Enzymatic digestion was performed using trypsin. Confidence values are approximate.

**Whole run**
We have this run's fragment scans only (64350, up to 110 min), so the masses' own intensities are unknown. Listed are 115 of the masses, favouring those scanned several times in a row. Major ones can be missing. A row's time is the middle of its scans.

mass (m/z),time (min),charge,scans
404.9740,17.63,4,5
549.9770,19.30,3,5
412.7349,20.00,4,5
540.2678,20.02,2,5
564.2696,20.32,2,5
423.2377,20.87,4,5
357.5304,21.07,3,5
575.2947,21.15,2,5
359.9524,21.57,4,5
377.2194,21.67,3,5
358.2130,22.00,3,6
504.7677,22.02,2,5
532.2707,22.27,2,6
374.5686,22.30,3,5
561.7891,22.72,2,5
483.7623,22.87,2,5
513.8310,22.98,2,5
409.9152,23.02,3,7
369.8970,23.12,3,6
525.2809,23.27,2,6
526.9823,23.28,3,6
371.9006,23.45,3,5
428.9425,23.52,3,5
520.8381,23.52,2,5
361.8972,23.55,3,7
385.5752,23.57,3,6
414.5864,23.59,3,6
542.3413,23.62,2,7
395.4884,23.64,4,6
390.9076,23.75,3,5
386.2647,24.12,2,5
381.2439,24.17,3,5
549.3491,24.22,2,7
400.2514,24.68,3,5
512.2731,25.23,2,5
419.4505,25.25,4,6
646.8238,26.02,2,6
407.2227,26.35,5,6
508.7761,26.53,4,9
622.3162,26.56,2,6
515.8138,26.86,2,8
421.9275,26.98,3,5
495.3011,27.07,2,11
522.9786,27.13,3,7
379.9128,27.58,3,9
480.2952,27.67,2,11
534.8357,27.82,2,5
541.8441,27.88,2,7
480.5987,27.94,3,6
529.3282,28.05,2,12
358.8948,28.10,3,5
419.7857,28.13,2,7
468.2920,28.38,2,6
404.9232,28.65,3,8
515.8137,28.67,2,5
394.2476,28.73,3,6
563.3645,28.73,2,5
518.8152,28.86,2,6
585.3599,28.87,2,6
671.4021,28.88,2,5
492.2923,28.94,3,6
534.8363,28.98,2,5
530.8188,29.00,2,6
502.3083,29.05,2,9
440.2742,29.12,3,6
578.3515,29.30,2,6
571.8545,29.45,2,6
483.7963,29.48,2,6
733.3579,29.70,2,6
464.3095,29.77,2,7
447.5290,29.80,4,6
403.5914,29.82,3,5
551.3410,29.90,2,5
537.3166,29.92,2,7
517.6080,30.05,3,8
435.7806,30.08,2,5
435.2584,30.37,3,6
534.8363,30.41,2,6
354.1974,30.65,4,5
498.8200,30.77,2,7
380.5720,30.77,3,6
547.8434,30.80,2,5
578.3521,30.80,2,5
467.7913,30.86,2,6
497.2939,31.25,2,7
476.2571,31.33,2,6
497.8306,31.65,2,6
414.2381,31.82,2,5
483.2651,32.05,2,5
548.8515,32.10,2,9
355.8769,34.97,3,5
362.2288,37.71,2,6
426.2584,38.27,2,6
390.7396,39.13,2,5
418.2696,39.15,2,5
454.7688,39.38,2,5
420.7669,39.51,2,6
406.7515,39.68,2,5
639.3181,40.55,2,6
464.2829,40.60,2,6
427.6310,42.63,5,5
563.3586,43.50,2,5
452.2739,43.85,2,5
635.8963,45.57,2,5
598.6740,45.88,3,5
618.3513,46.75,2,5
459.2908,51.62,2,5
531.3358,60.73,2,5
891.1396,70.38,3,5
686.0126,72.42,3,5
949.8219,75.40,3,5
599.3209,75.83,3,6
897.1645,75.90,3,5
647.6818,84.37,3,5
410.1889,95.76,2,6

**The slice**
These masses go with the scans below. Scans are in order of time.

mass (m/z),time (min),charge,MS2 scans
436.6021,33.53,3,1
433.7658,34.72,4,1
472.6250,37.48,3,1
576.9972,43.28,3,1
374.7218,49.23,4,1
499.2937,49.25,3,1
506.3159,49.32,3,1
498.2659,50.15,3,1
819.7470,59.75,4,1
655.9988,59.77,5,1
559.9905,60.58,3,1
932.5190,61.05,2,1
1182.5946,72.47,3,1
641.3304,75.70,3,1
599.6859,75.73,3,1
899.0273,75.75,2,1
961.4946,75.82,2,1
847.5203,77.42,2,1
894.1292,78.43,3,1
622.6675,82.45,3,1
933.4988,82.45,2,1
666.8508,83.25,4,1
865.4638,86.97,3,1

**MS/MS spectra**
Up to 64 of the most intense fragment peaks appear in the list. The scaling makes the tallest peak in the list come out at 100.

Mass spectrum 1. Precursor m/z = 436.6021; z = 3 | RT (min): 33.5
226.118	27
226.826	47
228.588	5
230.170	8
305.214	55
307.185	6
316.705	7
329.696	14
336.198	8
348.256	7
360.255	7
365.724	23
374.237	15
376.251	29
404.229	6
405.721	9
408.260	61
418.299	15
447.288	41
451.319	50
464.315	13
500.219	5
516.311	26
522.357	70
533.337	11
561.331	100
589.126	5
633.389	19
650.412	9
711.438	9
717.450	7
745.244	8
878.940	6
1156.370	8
Best hit: (+304.21)-AANPQAK(+304.21) (99%)
Fragment annotation: {"561.331": "b3+", "522.357": "y2+", "305.214": "tag ion", "451.319": "y1+", "447.288": "b2+", "376.251": "b1+", "226.118": "internal PQ", "365.724": "y4-NH3++", "633.389": "y3-NH3+", "374.237": "y4++", "533.337": "a3+", "650.412": "y3+", "348.256": "a1+"}

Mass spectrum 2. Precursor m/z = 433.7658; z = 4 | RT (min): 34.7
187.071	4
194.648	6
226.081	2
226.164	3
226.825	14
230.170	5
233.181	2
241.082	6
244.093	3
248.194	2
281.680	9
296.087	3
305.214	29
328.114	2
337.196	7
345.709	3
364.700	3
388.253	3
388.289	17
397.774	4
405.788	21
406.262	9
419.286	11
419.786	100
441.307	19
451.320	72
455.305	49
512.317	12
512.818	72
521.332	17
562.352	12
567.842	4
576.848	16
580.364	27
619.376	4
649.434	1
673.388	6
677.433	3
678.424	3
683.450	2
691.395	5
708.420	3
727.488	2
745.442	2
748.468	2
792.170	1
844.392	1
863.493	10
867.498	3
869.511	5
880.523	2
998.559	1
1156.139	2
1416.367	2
Best hit: (+304.21)-TK(+304.21)ADQEK(+304.21) (99%)
Fragment annotation: {"419.786": "b2++", "451.320": "y1+", "512.818": "b4++", "455.305": "b3++", "305.214": "tag ion", "580.364": "y2+", "576.848": "b5++", "562.352": "y2-H2O+", "406.262": "b1+", "281.680": "y2-H2O++", "691.395": "y3-NH3+", "187.071": "internal AD", "567.842": "b5-H2O++", "619.376": "internal K(+304.21)AD", "345.709": "y3-H2O++", "226.164": "y1++", "244.093": "internal DQ", "708.420": "y3+"}

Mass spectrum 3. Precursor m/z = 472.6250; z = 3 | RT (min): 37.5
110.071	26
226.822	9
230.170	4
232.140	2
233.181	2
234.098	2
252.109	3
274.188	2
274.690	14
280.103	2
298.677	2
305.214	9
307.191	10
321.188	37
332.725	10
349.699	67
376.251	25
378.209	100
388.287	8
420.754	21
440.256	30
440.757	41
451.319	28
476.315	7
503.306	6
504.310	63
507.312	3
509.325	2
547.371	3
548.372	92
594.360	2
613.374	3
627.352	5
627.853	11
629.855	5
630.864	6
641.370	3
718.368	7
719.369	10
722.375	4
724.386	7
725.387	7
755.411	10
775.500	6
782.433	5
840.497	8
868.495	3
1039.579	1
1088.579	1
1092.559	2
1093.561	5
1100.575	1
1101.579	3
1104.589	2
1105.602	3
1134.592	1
Best hit: (+304.21)-AQHGGIPK(+304.21) (99%)
Fragment annotation: {"378.209": "b5++", "548.372": "y2+", "349.699": "b4++", "504.310": "b2+", "321.188": "b3++", "451.319": "y1+", "110.071": "imm. H", "376.251": "b1+", "274.690": "y2++", "755.411": "b5+", "305.214": "tag ion", "840.497": "a6+", "476.315": "a2+", "775.500": "y5+", "641.370": "b3+", "252.109": "internal HGG", "613.374": "a3+", "868.495": "b6+"}

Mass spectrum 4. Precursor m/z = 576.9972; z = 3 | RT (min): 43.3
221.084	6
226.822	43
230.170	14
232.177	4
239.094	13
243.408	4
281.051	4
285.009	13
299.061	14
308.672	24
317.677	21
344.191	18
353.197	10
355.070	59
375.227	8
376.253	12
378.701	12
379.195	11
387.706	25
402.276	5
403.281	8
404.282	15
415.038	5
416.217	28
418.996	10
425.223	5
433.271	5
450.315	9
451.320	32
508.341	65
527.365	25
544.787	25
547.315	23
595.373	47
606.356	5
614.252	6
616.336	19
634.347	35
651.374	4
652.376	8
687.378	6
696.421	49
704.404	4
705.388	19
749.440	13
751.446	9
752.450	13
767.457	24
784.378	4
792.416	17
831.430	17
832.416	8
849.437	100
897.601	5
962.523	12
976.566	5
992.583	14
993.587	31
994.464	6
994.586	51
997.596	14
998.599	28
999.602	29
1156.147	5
Best hit: (+304.21)-AGNSASGLATSGK(+304.21) (99%)
Fragment annotation: {"849.437": "b7+", "508.341": "y2+", "696.421": "y4+", "595.373": "y3+", "634.347": "b4+", "451.320": "y1+", "767.457": "y5+", "547.315": "b3+", "705.388": "b5+", "616.336": "b4-H2O+", "831.430": "b7-H2O+", "792.416": "b6+", "749.440": "y5-H2O+", "962.523": "b8+", "376.253": "b1+", "375.227": "y5-H2O++", "832.416": "b7-NH3+", "687.378": "b5-H2O+", "606.356": "a4+", "433.271": "b2+"}

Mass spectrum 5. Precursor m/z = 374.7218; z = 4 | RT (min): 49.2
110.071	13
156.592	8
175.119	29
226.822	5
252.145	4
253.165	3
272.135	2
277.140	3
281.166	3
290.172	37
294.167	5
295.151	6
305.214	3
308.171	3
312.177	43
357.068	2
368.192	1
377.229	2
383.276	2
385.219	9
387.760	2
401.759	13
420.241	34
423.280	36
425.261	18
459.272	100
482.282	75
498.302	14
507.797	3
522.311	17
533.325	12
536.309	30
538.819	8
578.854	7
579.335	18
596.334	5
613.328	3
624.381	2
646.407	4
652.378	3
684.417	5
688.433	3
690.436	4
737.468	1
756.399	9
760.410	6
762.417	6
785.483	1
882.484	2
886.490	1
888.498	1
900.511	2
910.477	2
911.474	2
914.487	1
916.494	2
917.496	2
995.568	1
Best hit: (+304.21)-DLLRDPGLHR (99%)
Fragment annotation: {"459.272": "b5++", "482.282": "y4+", "312.177": "y2+", "290.172": "y5++", "420.241": "b1+", "536.309": "b7++", "175.119": "y1+", "425.261": "y3+", "579.335": "y5+", "498.302": "internal LLRD", "110.071": "imm. H", "401.759": "b4++", "533.325": "b2+", "385.219": "internal LRD", "156.592": "y2++", "538.819": "y9++", "295.151": "y2-NH3+", "294.167": "y2-H2O+", "646.407": "b3+", "507.797": "b6++", "305.214": "tag ion", "652.378": "b9-H2O++", "308.171": "internal GLH", "900.511": "b5-NH3+", "383.276": "internal LLR", "272.135": "internal RD", "785.483": "b4-NH3+"}

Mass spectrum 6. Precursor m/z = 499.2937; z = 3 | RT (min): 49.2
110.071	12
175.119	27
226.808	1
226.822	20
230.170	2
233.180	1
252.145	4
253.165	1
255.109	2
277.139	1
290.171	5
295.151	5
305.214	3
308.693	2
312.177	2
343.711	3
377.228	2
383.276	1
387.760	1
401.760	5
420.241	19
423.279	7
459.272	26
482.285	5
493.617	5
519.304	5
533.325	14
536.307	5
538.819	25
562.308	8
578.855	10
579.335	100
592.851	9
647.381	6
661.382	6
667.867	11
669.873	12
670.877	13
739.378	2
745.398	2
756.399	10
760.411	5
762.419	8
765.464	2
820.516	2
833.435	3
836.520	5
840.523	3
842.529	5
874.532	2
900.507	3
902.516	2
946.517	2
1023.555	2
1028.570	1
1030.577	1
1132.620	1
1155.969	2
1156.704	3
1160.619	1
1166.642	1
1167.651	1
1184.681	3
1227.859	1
Same neutral mass as scan 5, at another charge and at about the same time. The peaks in common include scan 5's b5++, b7++, y1+, y2+, y4+, y5+, y5++ and y9++.
Best hit: (+304.21)-DLLRDPGLHR (99%)
Fragment annotation: {"579.335": "y5+", "175.119": "y1+", "459.272": "b5++", "538.819": "y9++", "420.241": "b1+", "533.325": "b2+", "110.071": "imm. H", "592.851": "b8++", "562.308": "y5-NH3+", "661.382": "b9++", "401.760": "b4++", "536.307": "b7++", "295.151": "y2-NH3+", "290.171": "y5++", "482.285": "y4+", "493.617": "parent-NH3+++", "900.507": "b5-NH3+", "833.435": "y7-NH3+", "305.214": "tag ion", "312.177": "y2+", "946.517": "y8-NH3+", "383.276": "internal LLR"}

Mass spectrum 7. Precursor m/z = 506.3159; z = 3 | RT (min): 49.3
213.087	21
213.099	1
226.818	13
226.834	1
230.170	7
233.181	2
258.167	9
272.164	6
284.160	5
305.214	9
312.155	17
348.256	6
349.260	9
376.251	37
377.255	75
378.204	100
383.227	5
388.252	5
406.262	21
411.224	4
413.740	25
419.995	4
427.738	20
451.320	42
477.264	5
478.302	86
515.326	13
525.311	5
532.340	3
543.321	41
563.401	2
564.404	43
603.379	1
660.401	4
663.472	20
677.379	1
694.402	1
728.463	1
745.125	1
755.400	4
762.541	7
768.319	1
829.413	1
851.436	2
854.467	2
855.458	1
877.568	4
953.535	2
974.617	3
Best hit: (+304.21)-THPDVVIK(+304.21) (99%)
Fragment annotation: {"378.204": "b4++", "564.404": "y2+", "451.320": "y1+", "543.321": "b2+", "213.087": "internal PD", "406.262": "b1+", "427.738": "b5++", "663.472": "y3+", "312.155": "internal PDV", "515.326": "a2+", "305.214": "tag ion", "762.541": "y4+", "272.164": "b2++", "525.311": "b2-H2O+", "877.568": "y5+", "755.400": "b4+", "411.224": "internal PDVV", "974.617": "y6+", "854.467": "b5+", "953.535": "b6+"}

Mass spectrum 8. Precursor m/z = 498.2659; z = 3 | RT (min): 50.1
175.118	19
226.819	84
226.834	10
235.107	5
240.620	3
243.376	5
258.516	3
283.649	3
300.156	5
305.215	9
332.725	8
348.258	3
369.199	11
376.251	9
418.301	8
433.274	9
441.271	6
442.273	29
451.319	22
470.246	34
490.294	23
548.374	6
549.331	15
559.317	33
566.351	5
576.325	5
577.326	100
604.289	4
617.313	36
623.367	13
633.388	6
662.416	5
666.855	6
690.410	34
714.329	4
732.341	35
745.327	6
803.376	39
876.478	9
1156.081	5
Best hit: (+304.21)-AGGSIADFTGHR (99%)
Fragment annotation: {"577.326": "b4+", "803.376": "y7+", "617.313": "y5+", "732.341": "y6+", "690.410": "b5+", "470.246": "y4+", "559.317": "b4-H2O+", "490.294": "b3+", "175.118": "y1+", "549.331": "a4+", "369.199": "y3+", "876.478": "b7+", "376.251": "b1+", "305.215": "tag ion", "433.274": "b2+", "662.416": "a5+", "300.156": "y5-H2O++", "714.329": "y6-H2O+", "348.258": "a1+"}

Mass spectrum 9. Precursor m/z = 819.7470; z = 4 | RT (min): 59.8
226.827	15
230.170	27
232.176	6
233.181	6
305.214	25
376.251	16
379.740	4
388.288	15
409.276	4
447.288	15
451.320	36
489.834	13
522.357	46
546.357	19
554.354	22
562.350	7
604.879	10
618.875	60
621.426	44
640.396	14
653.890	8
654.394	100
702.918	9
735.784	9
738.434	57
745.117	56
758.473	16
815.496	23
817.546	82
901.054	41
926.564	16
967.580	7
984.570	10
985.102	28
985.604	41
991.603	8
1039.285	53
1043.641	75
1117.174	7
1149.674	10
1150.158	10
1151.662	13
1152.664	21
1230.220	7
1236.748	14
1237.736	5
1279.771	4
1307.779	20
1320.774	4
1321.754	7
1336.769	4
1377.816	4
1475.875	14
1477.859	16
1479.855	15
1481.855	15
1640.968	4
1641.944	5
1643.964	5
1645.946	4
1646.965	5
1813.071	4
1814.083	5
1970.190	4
Best hit: (+304.21)-AAVK(+304.21)EEAPAPVEK(+304.21)PEPVVAK(+304.21) (99%)
Fragment annotation: {"654.394": "b7++", "817.546": "y5+", "1043.641": "y7+", "618.875": "b6++", "738.434": "b9++", "745.117": "b13+++", "522.357": "y2+", "621.426": "y3+", "901.054": "y11++", "985.604": "y13++ M+1", "451.320": "y1+", "985.102": "y13++", "305.214": "tag ion", "815.496": "parent-NH3++++", "554.354": "b5++", "1307.779": "b7+", "546.357": "b3+", "376.251": "b1+", "926.564": "internal PAPVEK(+304.21)", "758.473": "internal PVEK(+304.21)", "447.288": "b2+", "1475.875": "b9+", "1236.748": "b6+", "489.834": "b4++", "984.570": "internal PVEK(+304.21)PE", "702.918": "b8++", "1117.174": "b13++", "967.580": "y19+++", "562.350": "internal K(+304.21)E", "1230.220": "b15++", "409.276": "y5++", "1377.816": "b18++"}

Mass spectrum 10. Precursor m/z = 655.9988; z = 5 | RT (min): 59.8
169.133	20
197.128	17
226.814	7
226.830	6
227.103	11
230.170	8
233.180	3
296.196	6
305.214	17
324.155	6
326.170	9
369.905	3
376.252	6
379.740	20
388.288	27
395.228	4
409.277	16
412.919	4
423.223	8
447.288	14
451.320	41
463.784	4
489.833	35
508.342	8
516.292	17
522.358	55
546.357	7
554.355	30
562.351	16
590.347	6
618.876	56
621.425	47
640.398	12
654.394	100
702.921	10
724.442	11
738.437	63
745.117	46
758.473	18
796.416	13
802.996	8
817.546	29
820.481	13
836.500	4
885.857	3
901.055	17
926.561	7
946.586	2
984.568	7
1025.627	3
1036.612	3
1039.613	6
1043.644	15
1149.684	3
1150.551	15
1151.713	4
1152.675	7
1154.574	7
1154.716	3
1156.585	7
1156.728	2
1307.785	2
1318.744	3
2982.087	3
Same neutral mass as scan 9, in a different charge state and at about the same time. Shared peaks include that scan's b13+++, y1+, y2+, y3+, y5+, y5++, y7+ and y11++.
Best hit: (+304.21)-AAVK(+304.21)EEAPAPVEK(+304.21)PEPVVAK(+304.21) (99%)
Fragment annotation: {"654.394": "b7++", "738.437": "b9++", "618.876": "b6++", "522.358": "y2+", "621.425": "y3+", "745.117": "b13+++", "451.320": "y1+", "489.833": "b4++", "554.355": "b5++", "817.546": "y5+", "169.133": "internal PV-CO", "758.473": "internal PVEK(+304.21)", "305.214": "tag ion", "901.055": "y11++", "197.128": "internal PV", "562.351": "internal K(+304.21)E", "409.277": "y5++", "1043.644": "y7+", "447.288": "b2+", "820.481": "b15+++", "227.103": "internal PE", "702.921": "b8++", "326.170": "internal PVE", "423.223": "internal PEPV", "802.996": "y9++", "984.568": "internal PVEK(+304.21)PE", "546.357": "b3+", "926.561": "internal PAPVEK(+304.21)", "324.155": "internal PEP", "296.196": "internal PVV", "376.252": "b1+", "836.500": "b11++", "885.857": "b17+++", "1025.627": "y7-H2O+", "1307.785": "b7+", "946.586": "y6+"}

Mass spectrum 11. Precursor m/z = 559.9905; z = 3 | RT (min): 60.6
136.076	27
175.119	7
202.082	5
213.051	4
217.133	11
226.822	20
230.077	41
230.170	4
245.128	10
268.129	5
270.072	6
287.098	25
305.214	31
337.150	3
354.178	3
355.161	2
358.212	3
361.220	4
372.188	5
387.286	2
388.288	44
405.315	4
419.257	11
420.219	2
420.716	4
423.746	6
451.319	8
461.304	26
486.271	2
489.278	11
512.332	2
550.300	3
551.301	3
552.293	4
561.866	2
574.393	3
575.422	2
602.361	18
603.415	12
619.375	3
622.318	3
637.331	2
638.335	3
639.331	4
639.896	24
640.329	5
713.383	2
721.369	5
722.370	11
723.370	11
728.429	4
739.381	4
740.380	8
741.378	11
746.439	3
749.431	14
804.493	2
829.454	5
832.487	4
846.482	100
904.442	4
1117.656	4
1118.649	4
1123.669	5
Best hit: NDGIK(+304.21)PFIQSVR (99%)
Fragment annotation: {"846.482": "y7+", "230.077": "b2+", "305.214": "tag ion", "287.098": "b3+", "639.896": "y8++", "602.361": "y5+", "749.431": "y6+", "603.415": "internal GIK(+304.21)", "489.278": "y4+", "217.133": "internal PF-CO", "245.128": "internal PF", "175.119": "y1+", "270.072": "b3-NH3+", "423.746": "y7++", "829.454": "y7-NH3+", "202.082": "a2+", "361.220": "y3+", "213.051": "b2-NH3+", "832.487": "b5+", "358.212": "internal PFI", "486.271": "internal PFIQ", "804.493": "a5+"}

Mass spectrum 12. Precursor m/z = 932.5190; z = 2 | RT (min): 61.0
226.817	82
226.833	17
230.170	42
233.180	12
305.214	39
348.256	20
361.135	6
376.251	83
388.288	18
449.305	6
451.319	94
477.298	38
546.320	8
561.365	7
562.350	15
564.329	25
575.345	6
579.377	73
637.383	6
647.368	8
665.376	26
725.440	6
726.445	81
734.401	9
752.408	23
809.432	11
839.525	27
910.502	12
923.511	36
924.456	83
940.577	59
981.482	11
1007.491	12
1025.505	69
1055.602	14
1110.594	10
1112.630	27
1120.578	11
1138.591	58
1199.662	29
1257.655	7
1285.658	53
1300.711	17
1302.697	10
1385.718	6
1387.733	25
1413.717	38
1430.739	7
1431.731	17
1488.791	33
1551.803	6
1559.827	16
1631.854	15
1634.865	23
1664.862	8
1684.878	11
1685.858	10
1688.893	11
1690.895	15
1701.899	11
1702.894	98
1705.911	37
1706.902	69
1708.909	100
Best hit: (+304.21)-ATSTSGDTLFQK(+304.21) (99%)
Fragment annotation: {"451.319": "y1+", "376.251": "b1+", "924.456": "b7+", "726.445": "y3+", "579.377": "y2+", "1025.505": "b8+", "940.577": "y5+", "1138.591": "b9+", "1285.658": "b10+", "305.214": "tag ion", "477.298": "b2+", "1413.717": "b11+", "923.511": "parent-H2O++", "1488.791": "y11+", "1199.662": "y8+", "1112.630": "y7+", "839.525": "y4+", "665.376": "b4+", "1387.733": "y10+", "564.329": "b3+", "752.408": "b5+", "348.256": "a1+", "1300.711": "y9+", "562.350": "y2-NH3+", "1055.602": "y6+", "1007.491": "b8-H2O+", "809.432": "b6+", "1120.578": "b9-H2O+", "1110.594": "a9+", "734.401": "b5-H2O+", "647.368": "b4-H2O+", "546.320": "b3-H2O+", "1257.655": "a10+", "561.365": "y2-H2O+", "637.383": "a4+", "449.305": "a2+", "361.135": "internal TSGD", "1385.718": "a11+"}

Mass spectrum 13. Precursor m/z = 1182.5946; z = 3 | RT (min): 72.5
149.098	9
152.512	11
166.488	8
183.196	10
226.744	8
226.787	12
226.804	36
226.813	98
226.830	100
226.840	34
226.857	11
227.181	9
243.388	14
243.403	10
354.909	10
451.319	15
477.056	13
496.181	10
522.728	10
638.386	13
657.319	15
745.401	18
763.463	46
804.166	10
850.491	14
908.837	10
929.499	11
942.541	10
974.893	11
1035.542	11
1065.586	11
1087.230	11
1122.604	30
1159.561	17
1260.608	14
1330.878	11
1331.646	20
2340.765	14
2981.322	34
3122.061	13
Best hit: (+304.21)-YGIYQDDTASTNVFTGNTGIGTNSPNTK(+304.21) selected as M+1 (90%)
Fragment annotation: {"763.463": "y4+", "1122.604": "y8+", "1331.646": "b9+", "745.401": "y12-H2O++", "1159.561": "b7+", "451.319": "y1+", "1260.608": "b8+", "850.491": "y5+", "638.386": "b3+", "929.499": "b5+", "1065.586": "y7+"}

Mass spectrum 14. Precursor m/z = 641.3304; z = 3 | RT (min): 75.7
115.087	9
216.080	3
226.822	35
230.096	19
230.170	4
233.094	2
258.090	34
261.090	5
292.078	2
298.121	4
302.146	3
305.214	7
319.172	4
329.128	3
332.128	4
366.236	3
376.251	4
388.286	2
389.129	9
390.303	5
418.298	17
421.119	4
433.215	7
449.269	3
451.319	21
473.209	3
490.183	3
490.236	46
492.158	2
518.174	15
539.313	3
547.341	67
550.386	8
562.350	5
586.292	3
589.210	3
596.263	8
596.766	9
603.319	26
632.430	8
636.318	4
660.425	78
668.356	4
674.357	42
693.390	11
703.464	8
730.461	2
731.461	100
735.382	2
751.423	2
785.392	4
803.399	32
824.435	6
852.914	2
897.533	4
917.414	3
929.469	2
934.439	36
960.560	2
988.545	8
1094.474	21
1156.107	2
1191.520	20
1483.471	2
Best hit: (+304.21)-IELAPC(+57.02)MEALGNSGR (99%)
Fragment annotation: {"731.461": "b4+", "660.425": "b3+", "547.341": "b2+", "490.236": "y5+", "674.357": "y7+", "934.439": "y9+", "258.090": "internal PC(+57.02)", "803.399": "y8+", "603.319": "y6+", "1094.474": "y10+", "1191.520": "y11+", "230.096": "internal PC(+57.02)-CO", "418.298": "b1+", "518.174": "internal PC(+57.02)ME", "596.766": "y11++ M+1", "389.129": "internal PC(+57.02)M", "988.545": "b6+", "703.464": "a4+", "596.263": "y11++", "632.430": "a3+", "305.214": "tag ion", "433.215": "y4+", "390.303": "a1+", "261.090": "internal ME", "319.172": "y3+", "421.119": "internal C(+57.02)ME", "332.128": "internal MEA", "785.392": "y8-H2O+", "473.209": "y5-NH3+", "589.210": "internal PC(+57.02)MEA", "586.292": "y6-NH3+", "329.128": "internal APC(+57.02)", "917.414": "y9-NH3+", "302.146": "y3-NH3+", "292.078": "internal C(+57.02)M", "492.158": "internal C(+57.02)MEA", "233.094": "internal ME-CO"}

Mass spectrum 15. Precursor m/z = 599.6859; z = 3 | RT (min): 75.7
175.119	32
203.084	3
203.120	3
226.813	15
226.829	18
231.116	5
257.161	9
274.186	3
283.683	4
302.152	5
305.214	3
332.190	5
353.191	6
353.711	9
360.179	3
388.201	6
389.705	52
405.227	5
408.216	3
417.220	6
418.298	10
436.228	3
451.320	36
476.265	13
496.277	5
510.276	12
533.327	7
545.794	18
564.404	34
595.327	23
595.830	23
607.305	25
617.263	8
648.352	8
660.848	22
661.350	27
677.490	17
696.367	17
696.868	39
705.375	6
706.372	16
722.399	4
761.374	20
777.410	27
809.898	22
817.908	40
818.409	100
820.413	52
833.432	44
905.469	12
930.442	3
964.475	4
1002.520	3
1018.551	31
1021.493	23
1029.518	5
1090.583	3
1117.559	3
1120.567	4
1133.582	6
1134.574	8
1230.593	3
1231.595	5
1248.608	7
Best hit: (+304.21)-IDDGQMGVILK(+304.21) (99%)
Fragment annotation: {"833.432": "b5+", "451.320": "y1+", "564.404": "y2+", "1021.493": "b7+", "677.490": "y3+", "418.298": "b1+", "648.352": "b3+", "533.327": "b2+", "705.375": "b4+", "964.475": "b6+", "1120.567": "b8+", "305.214": "tag ion"}
Another precursor seems to contribute: (+304.21)-SRDDLQAVMAMVR, charge 3, m/z 599.32; its peaks: y1+ 175.119, y2+ 274.186, y3+ 405.227, y4+ 476.265, y5+ 607.305, y6+ 706.372, y7+ 777.410, y8+ 905.469, y9+ 1018.551, b7+ 1090.583, y10+ 1133.582, y11+ 1248.608

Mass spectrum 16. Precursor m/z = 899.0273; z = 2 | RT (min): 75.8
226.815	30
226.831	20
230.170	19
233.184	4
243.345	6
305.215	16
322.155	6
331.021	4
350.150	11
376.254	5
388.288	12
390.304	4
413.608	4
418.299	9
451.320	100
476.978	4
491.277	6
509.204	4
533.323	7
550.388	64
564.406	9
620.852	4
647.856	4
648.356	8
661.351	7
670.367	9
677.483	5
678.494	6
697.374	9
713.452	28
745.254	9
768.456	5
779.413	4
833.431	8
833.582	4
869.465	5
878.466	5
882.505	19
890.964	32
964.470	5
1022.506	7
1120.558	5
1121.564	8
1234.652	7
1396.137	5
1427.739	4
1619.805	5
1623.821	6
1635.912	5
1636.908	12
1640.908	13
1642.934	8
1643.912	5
Same neutral mass as scan 15, at another charge and at about the same time. The peaks in common include that scan's b2+, b3+, b5+, b6+, b8+, y1+, y2+ and y3+.
Best hit: (+304.21)-IDDGQMGVILK(+304.21) (99%)
Fragment annotation: {"451.320": "y1+", "305.215": "tag ion", "564.406": "y2+", "418.299": "b1+", "648.356": "b3+", "833.431": "b5+", "533.323": "b2+", "1120.558": "b8+", "677.483": "y3+", "964.470": "b6+", "390.304": "a1+", "833.582": "y5+"}

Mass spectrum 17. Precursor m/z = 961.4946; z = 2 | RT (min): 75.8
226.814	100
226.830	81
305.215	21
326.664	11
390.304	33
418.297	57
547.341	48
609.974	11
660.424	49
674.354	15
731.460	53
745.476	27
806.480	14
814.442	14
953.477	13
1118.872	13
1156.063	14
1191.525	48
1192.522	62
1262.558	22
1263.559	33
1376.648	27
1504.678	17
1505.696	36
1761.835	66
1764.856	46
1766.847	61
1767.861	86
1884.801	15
Same neutral mass as scan 14, at another charge and at about the same time. The peaks in common include that scan's b1+, b2+, b3+, b4+, y7+ and y11+.
Best hit: (+304.21)-IELAPC(+57.02)MEALGNSGR (90%)
Fragment annotation: {"1192.522": "y11+ M+1", "418.297": "b1+", "731.460": "b4+", "660.424": "b3+", "547.341": "b2+", "1191.525": "y11+", "1263.559": "y12+ M+1", "390.304": "a1+", "1262.558": "y12+", "305.215": "tag ion", "1504.678": "y14+", "674.354": "y7+"}

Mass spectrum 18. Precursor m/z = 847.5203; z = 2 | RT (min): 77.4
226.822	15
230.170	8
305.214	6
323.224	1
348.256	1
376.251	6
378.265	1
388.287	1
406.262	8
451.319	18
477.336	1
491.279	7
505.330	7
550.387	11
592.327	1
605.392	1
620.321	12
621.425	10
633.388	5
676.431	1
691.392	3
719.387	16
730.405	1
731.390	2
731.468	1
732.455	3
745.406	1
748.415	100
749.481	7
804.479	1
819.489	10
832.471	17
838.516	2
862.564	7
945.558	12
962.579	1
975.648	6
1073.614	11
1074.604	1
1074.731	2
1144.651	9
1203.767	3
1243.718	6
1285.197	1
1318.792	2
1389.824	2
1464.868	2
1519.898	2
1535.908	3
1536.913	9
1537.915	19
Best hit: (+304.21)-ADEVLLQAVK(+304.21) (99%)
Fragment annotation: {"451.319": "y1+", "832.471": "b5+", "719.387": "b4+", "620.321": "b3+", "945.558": "b6+", "550.387": "y2+", "1073.614": "b7+", "621.425": "y3+", "1144.651": "b8+", "491.279": "b2+", "749.481": "y4+", "862.564": "y5+", "305.214": "tag ion", "975.648": "y6+", "376.251": "b1+", "1243.718": "b9+", "691.392": "a4+", "732.455": "y4-NH3+", "1203.767": "y8+", "838.516": "parent-H2O++", "1318.792": "y9+", "804.479": "a5+", "592.327": "a3+", "731.468": "y4-H2O+", "348.256": "a1+"}

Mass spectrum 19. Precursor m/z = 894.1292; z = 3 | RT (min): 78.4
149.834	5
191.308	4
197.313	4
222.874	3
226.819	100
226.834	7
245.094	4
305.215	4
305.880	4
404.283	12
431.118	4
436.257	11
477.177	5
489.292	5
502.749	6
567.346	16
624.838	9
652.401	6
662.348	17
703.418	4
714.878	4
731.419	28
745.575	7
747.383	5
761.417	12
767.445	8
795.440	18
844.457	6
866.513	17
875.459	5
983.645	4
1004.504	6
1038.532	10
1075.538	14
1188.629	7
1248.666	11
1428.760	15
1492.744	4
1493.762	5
Best hit: (+304.21)-MPEVNEAIPM(+15.99)PLGHGALEIGER (90%)
Fragment annotation: {"662.348": "b3+", "1428.760": "y14-CH4SO+", "1075.538": "b7+", "761.417": "b4+", "436.257": "b1+", "1248.666": "y12+", "1038.532": "y10+", "624.838": "y12++", "1188.629": "b8+", "1004.504": "b6+", "844.457": "y8+", "875.459": "b5+", "1492.744": "y14+", "305.215": "tag ion"}

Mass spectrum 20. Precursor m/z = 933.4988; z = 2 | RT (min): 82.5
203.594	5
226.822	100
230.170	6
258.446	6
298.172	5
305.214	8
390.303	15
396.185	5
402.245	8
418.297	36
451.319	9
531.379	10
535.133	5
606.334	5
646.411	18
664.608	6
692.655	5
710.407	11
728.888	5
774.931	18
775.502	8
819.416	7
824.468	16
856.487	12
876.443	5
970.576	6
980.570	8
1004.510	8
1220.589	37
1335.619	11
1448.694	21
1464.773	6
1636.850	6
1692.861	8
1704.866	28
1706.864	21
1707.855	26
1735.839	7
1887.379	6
Best hit: (+304.21)-ILDSESSWIELNR (90%)
Fragment annotation: {"1220.589": "y10+", "418.297": "b1+", "1448.694": "y12+", "646.411": "b3+", "390.303": "a1+", "1335.619": "y11+", "531.379": "b2+", "402.245": "y3+", "1004.510": "y8+", "305.214": "tag ion", "1464.773": "b10+"}

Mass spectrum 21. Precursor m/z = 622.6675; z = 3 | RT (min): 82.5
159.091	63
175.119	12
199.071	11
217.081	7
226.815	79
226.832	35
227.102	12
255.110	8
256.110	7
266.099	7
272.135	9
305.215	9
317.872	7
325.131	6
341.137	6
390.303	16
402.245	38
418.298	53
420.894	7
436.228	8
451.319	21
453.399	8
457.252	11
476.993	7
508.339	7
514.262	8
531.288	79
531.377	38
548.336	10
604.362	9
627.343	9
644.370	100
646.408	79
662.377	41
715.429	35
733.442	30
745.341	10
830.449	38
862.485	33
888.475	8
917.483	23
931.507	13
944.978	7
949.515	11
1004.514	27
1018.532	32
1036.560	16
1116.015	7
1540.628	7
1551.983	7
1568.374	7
The same neutral mass as scan 20, in a different charge state and at about the same time. The peaks in common include that scan's b1+, b2+, b3+, y3+ and y8+.
Best hit: (+304.21)-ILDSESSWIELNR (99%)
Fragment annotation: {"644.370": "y5+", "531.288": "y4+", "646.408": "b3+", "159.091": "imm. W", "418.298": "b1+", "830.449": "y6+", "531.377": "b2+", "402.245": "y3+", "715.429": "b4-H2O+", "862.485": "b5+", "1018.532": "b7-H2O+", "733.442": "b4+", "1004.514": "y8+", "917.483": "y7+", "390.303": "a1+", "931.507": "b6-H2O+", "175.119": "y1+", "199.071": "internal SE-H2O", "949.515": "b6+", "305.215": "tag ion", "627.343": "y5-NH3+", "272.135": "y2-NH3+", "514.262": "y4-NH3+", "217.081": "internal SE"}

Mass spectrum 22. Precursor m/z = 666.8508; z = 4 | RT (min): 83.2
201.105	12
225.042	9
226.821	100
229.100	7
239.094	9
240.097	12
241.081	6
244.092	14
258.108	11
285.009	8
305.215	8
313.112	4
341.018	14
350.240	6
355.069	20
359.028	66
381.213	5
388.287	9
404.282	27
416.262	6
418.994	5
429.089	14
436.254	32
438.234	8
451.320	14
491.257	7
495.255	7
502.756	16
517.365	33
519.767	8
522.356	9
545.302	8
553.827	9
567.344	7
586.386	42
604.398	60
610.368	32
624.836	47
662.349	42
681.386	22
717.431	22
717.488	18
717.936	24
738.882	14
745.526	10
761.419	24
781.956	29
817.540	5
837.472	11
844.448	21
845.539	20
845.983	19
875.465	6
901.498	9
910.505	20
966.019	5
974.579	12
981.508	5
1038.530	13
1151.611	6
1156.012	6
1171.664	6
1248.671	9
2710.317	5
Relative to scan 19, the neutral mass is about 15.99 Da lighter. Shared peaks include scan 19's b1+, b3+, b4+, b5+, y8+, y10+, y12+ and y12++.
Best hit: (+304.21)-MPEVNEAIPMPLGHGALEIGER (90%)
Fragment annotation: {"624.836": "y12++", "662.349": "b3+", "436.254": "b1+", "761.419": "b4+", "844.448": "y8+", "738.882": "y14++", "1038.530": "y10+", "1248.671": "y12+", "519.767": "y10++", "305.215": "tag ion", "491.257": "y9++", "875.465": "b5+", "1151.611": "y11+", "981.508": "y9+"}
Another precursor seems to contribute: (+304.21)-VLSLQEQETLIK(+304.21)EEIQR, charge 4, m/z 666.89; its peaks: y3+ 416.262, b2+ 517.365, y4+ 545.302, b3+ 604.398, b5+ 845.539, b6+ 974.579

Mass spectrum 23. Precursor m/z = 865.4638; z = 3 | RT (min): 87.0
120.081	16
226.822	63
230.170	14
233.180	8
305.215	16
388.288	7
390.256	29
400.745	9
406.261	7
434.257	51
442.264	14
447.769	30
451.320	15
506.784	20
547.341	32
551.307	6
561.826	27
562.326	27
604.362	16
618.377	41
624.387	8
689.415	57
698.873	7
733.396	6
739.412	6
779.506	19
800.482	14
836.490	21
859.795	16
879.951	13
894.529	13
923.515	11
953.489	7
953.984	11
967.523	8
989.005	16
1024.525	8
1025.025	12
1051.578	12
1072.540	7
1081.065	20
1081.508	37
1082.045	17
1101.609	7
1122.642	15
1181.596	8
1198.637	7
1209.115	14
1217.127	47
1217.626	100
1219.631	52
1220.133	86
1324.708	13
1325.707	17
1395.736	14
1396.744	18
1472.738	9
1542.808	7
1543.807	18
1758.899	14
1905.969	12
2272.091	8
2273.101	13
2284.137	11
Best hit: (+304.21)-ELAAFSQFASDLDDATRK(+304.21) selected as M+1 (90%)
Fragment annotation: {"689.415": "b4+", "434.257": "b1+", "618.377": "b3+", "547.341": "b2+", "447.769": "y5++", "390.256": "y4++", "562.326": "y7++ M+1", "561.826": "y7++", "836.490": "b5+", "779.506": "y4+", "1396.744": "y10+ M+1", "1543.807": "y11+ M+1", "1325.707": "y9+ M+1", "305.215": "tag ion", "120.081": "imm. F", "1122.642": "y7+", "451.320": "y1+", "1395.736": "y10+", "1324.708": "y9+", "894.529": "y5+", "1051.578": "b7+", "923.515": "b6+", "406.261": "a1+", "1542.808": "y11+", "1198.637": "b8+"}

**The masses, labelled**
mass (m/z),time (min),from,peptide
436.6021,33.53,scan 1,(+304.21)-AANPQAK(+304.21)
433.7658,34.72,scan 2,(+304.21)-TK(+304.21)ADQEK(+304.21)
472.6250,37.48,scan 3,(+304.21)-AQHGGIPK(+304.21)
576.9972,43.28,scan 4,(+304.21)-AGNSASGLATSGK(+304.21)
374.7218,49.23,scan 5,(+304.21)-DLLRDPGLHR
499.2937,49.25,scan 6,(+304.21)-DLLRDPGLHR
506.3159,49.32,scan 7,(+304.21)-THPDVVIK(+304.21)
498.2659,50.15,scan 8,(+304.21)-AGGSIADFTGHR
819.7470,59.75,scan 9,(+304.21)-AAVK(+304.21)EEAPAPVEK(+304.21)PEPVVAK(+304.21)
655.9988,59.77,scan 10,(+304.21)-AAVK(+304.21)EEAPAPVEK(+304.21)PEPVVAK(+304.21)
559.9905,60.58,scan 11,NDGIK(+304.21)PFIQSVR
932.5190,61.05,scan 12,(+304.21)-ATSTSGDTLFQK(+304.21)
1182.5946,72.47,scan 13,(+304.21)-YGIYQDDTASTNVFTGNTGIGTNSPNTK(+304.21) selected as M+1
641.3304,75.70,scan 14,(+304.21)-IELAPC(+57.02)MEALGNSGR
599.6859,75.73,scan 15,(+304.21)-IDDGQMGVILK(+304.21)
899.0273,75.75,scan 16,(+304.21)-IDDGQMGVILK(+304.21)
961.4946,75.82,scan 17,(+304.21)-IELAPC(+57.02)MEALGNSGR
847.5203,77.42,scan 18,(+304.21)-ADEVLLQAVK(+304.21)
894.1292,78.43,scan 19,(+304.21)-MPEVNEAIPM(+15.99)PLGHGALEIGER
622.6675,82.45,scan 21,(+304.21)-ILDSESSWIELNR
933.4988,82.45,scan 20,(+304.21)-ILDSESSWIELNR
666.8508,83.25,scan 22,(+304.21)-MPEVNEAIPMPLGHGALEIGER
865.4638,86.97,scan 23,(+304.21)-ELAAFSQFASDLDDATRK(+304.21) selected as M+1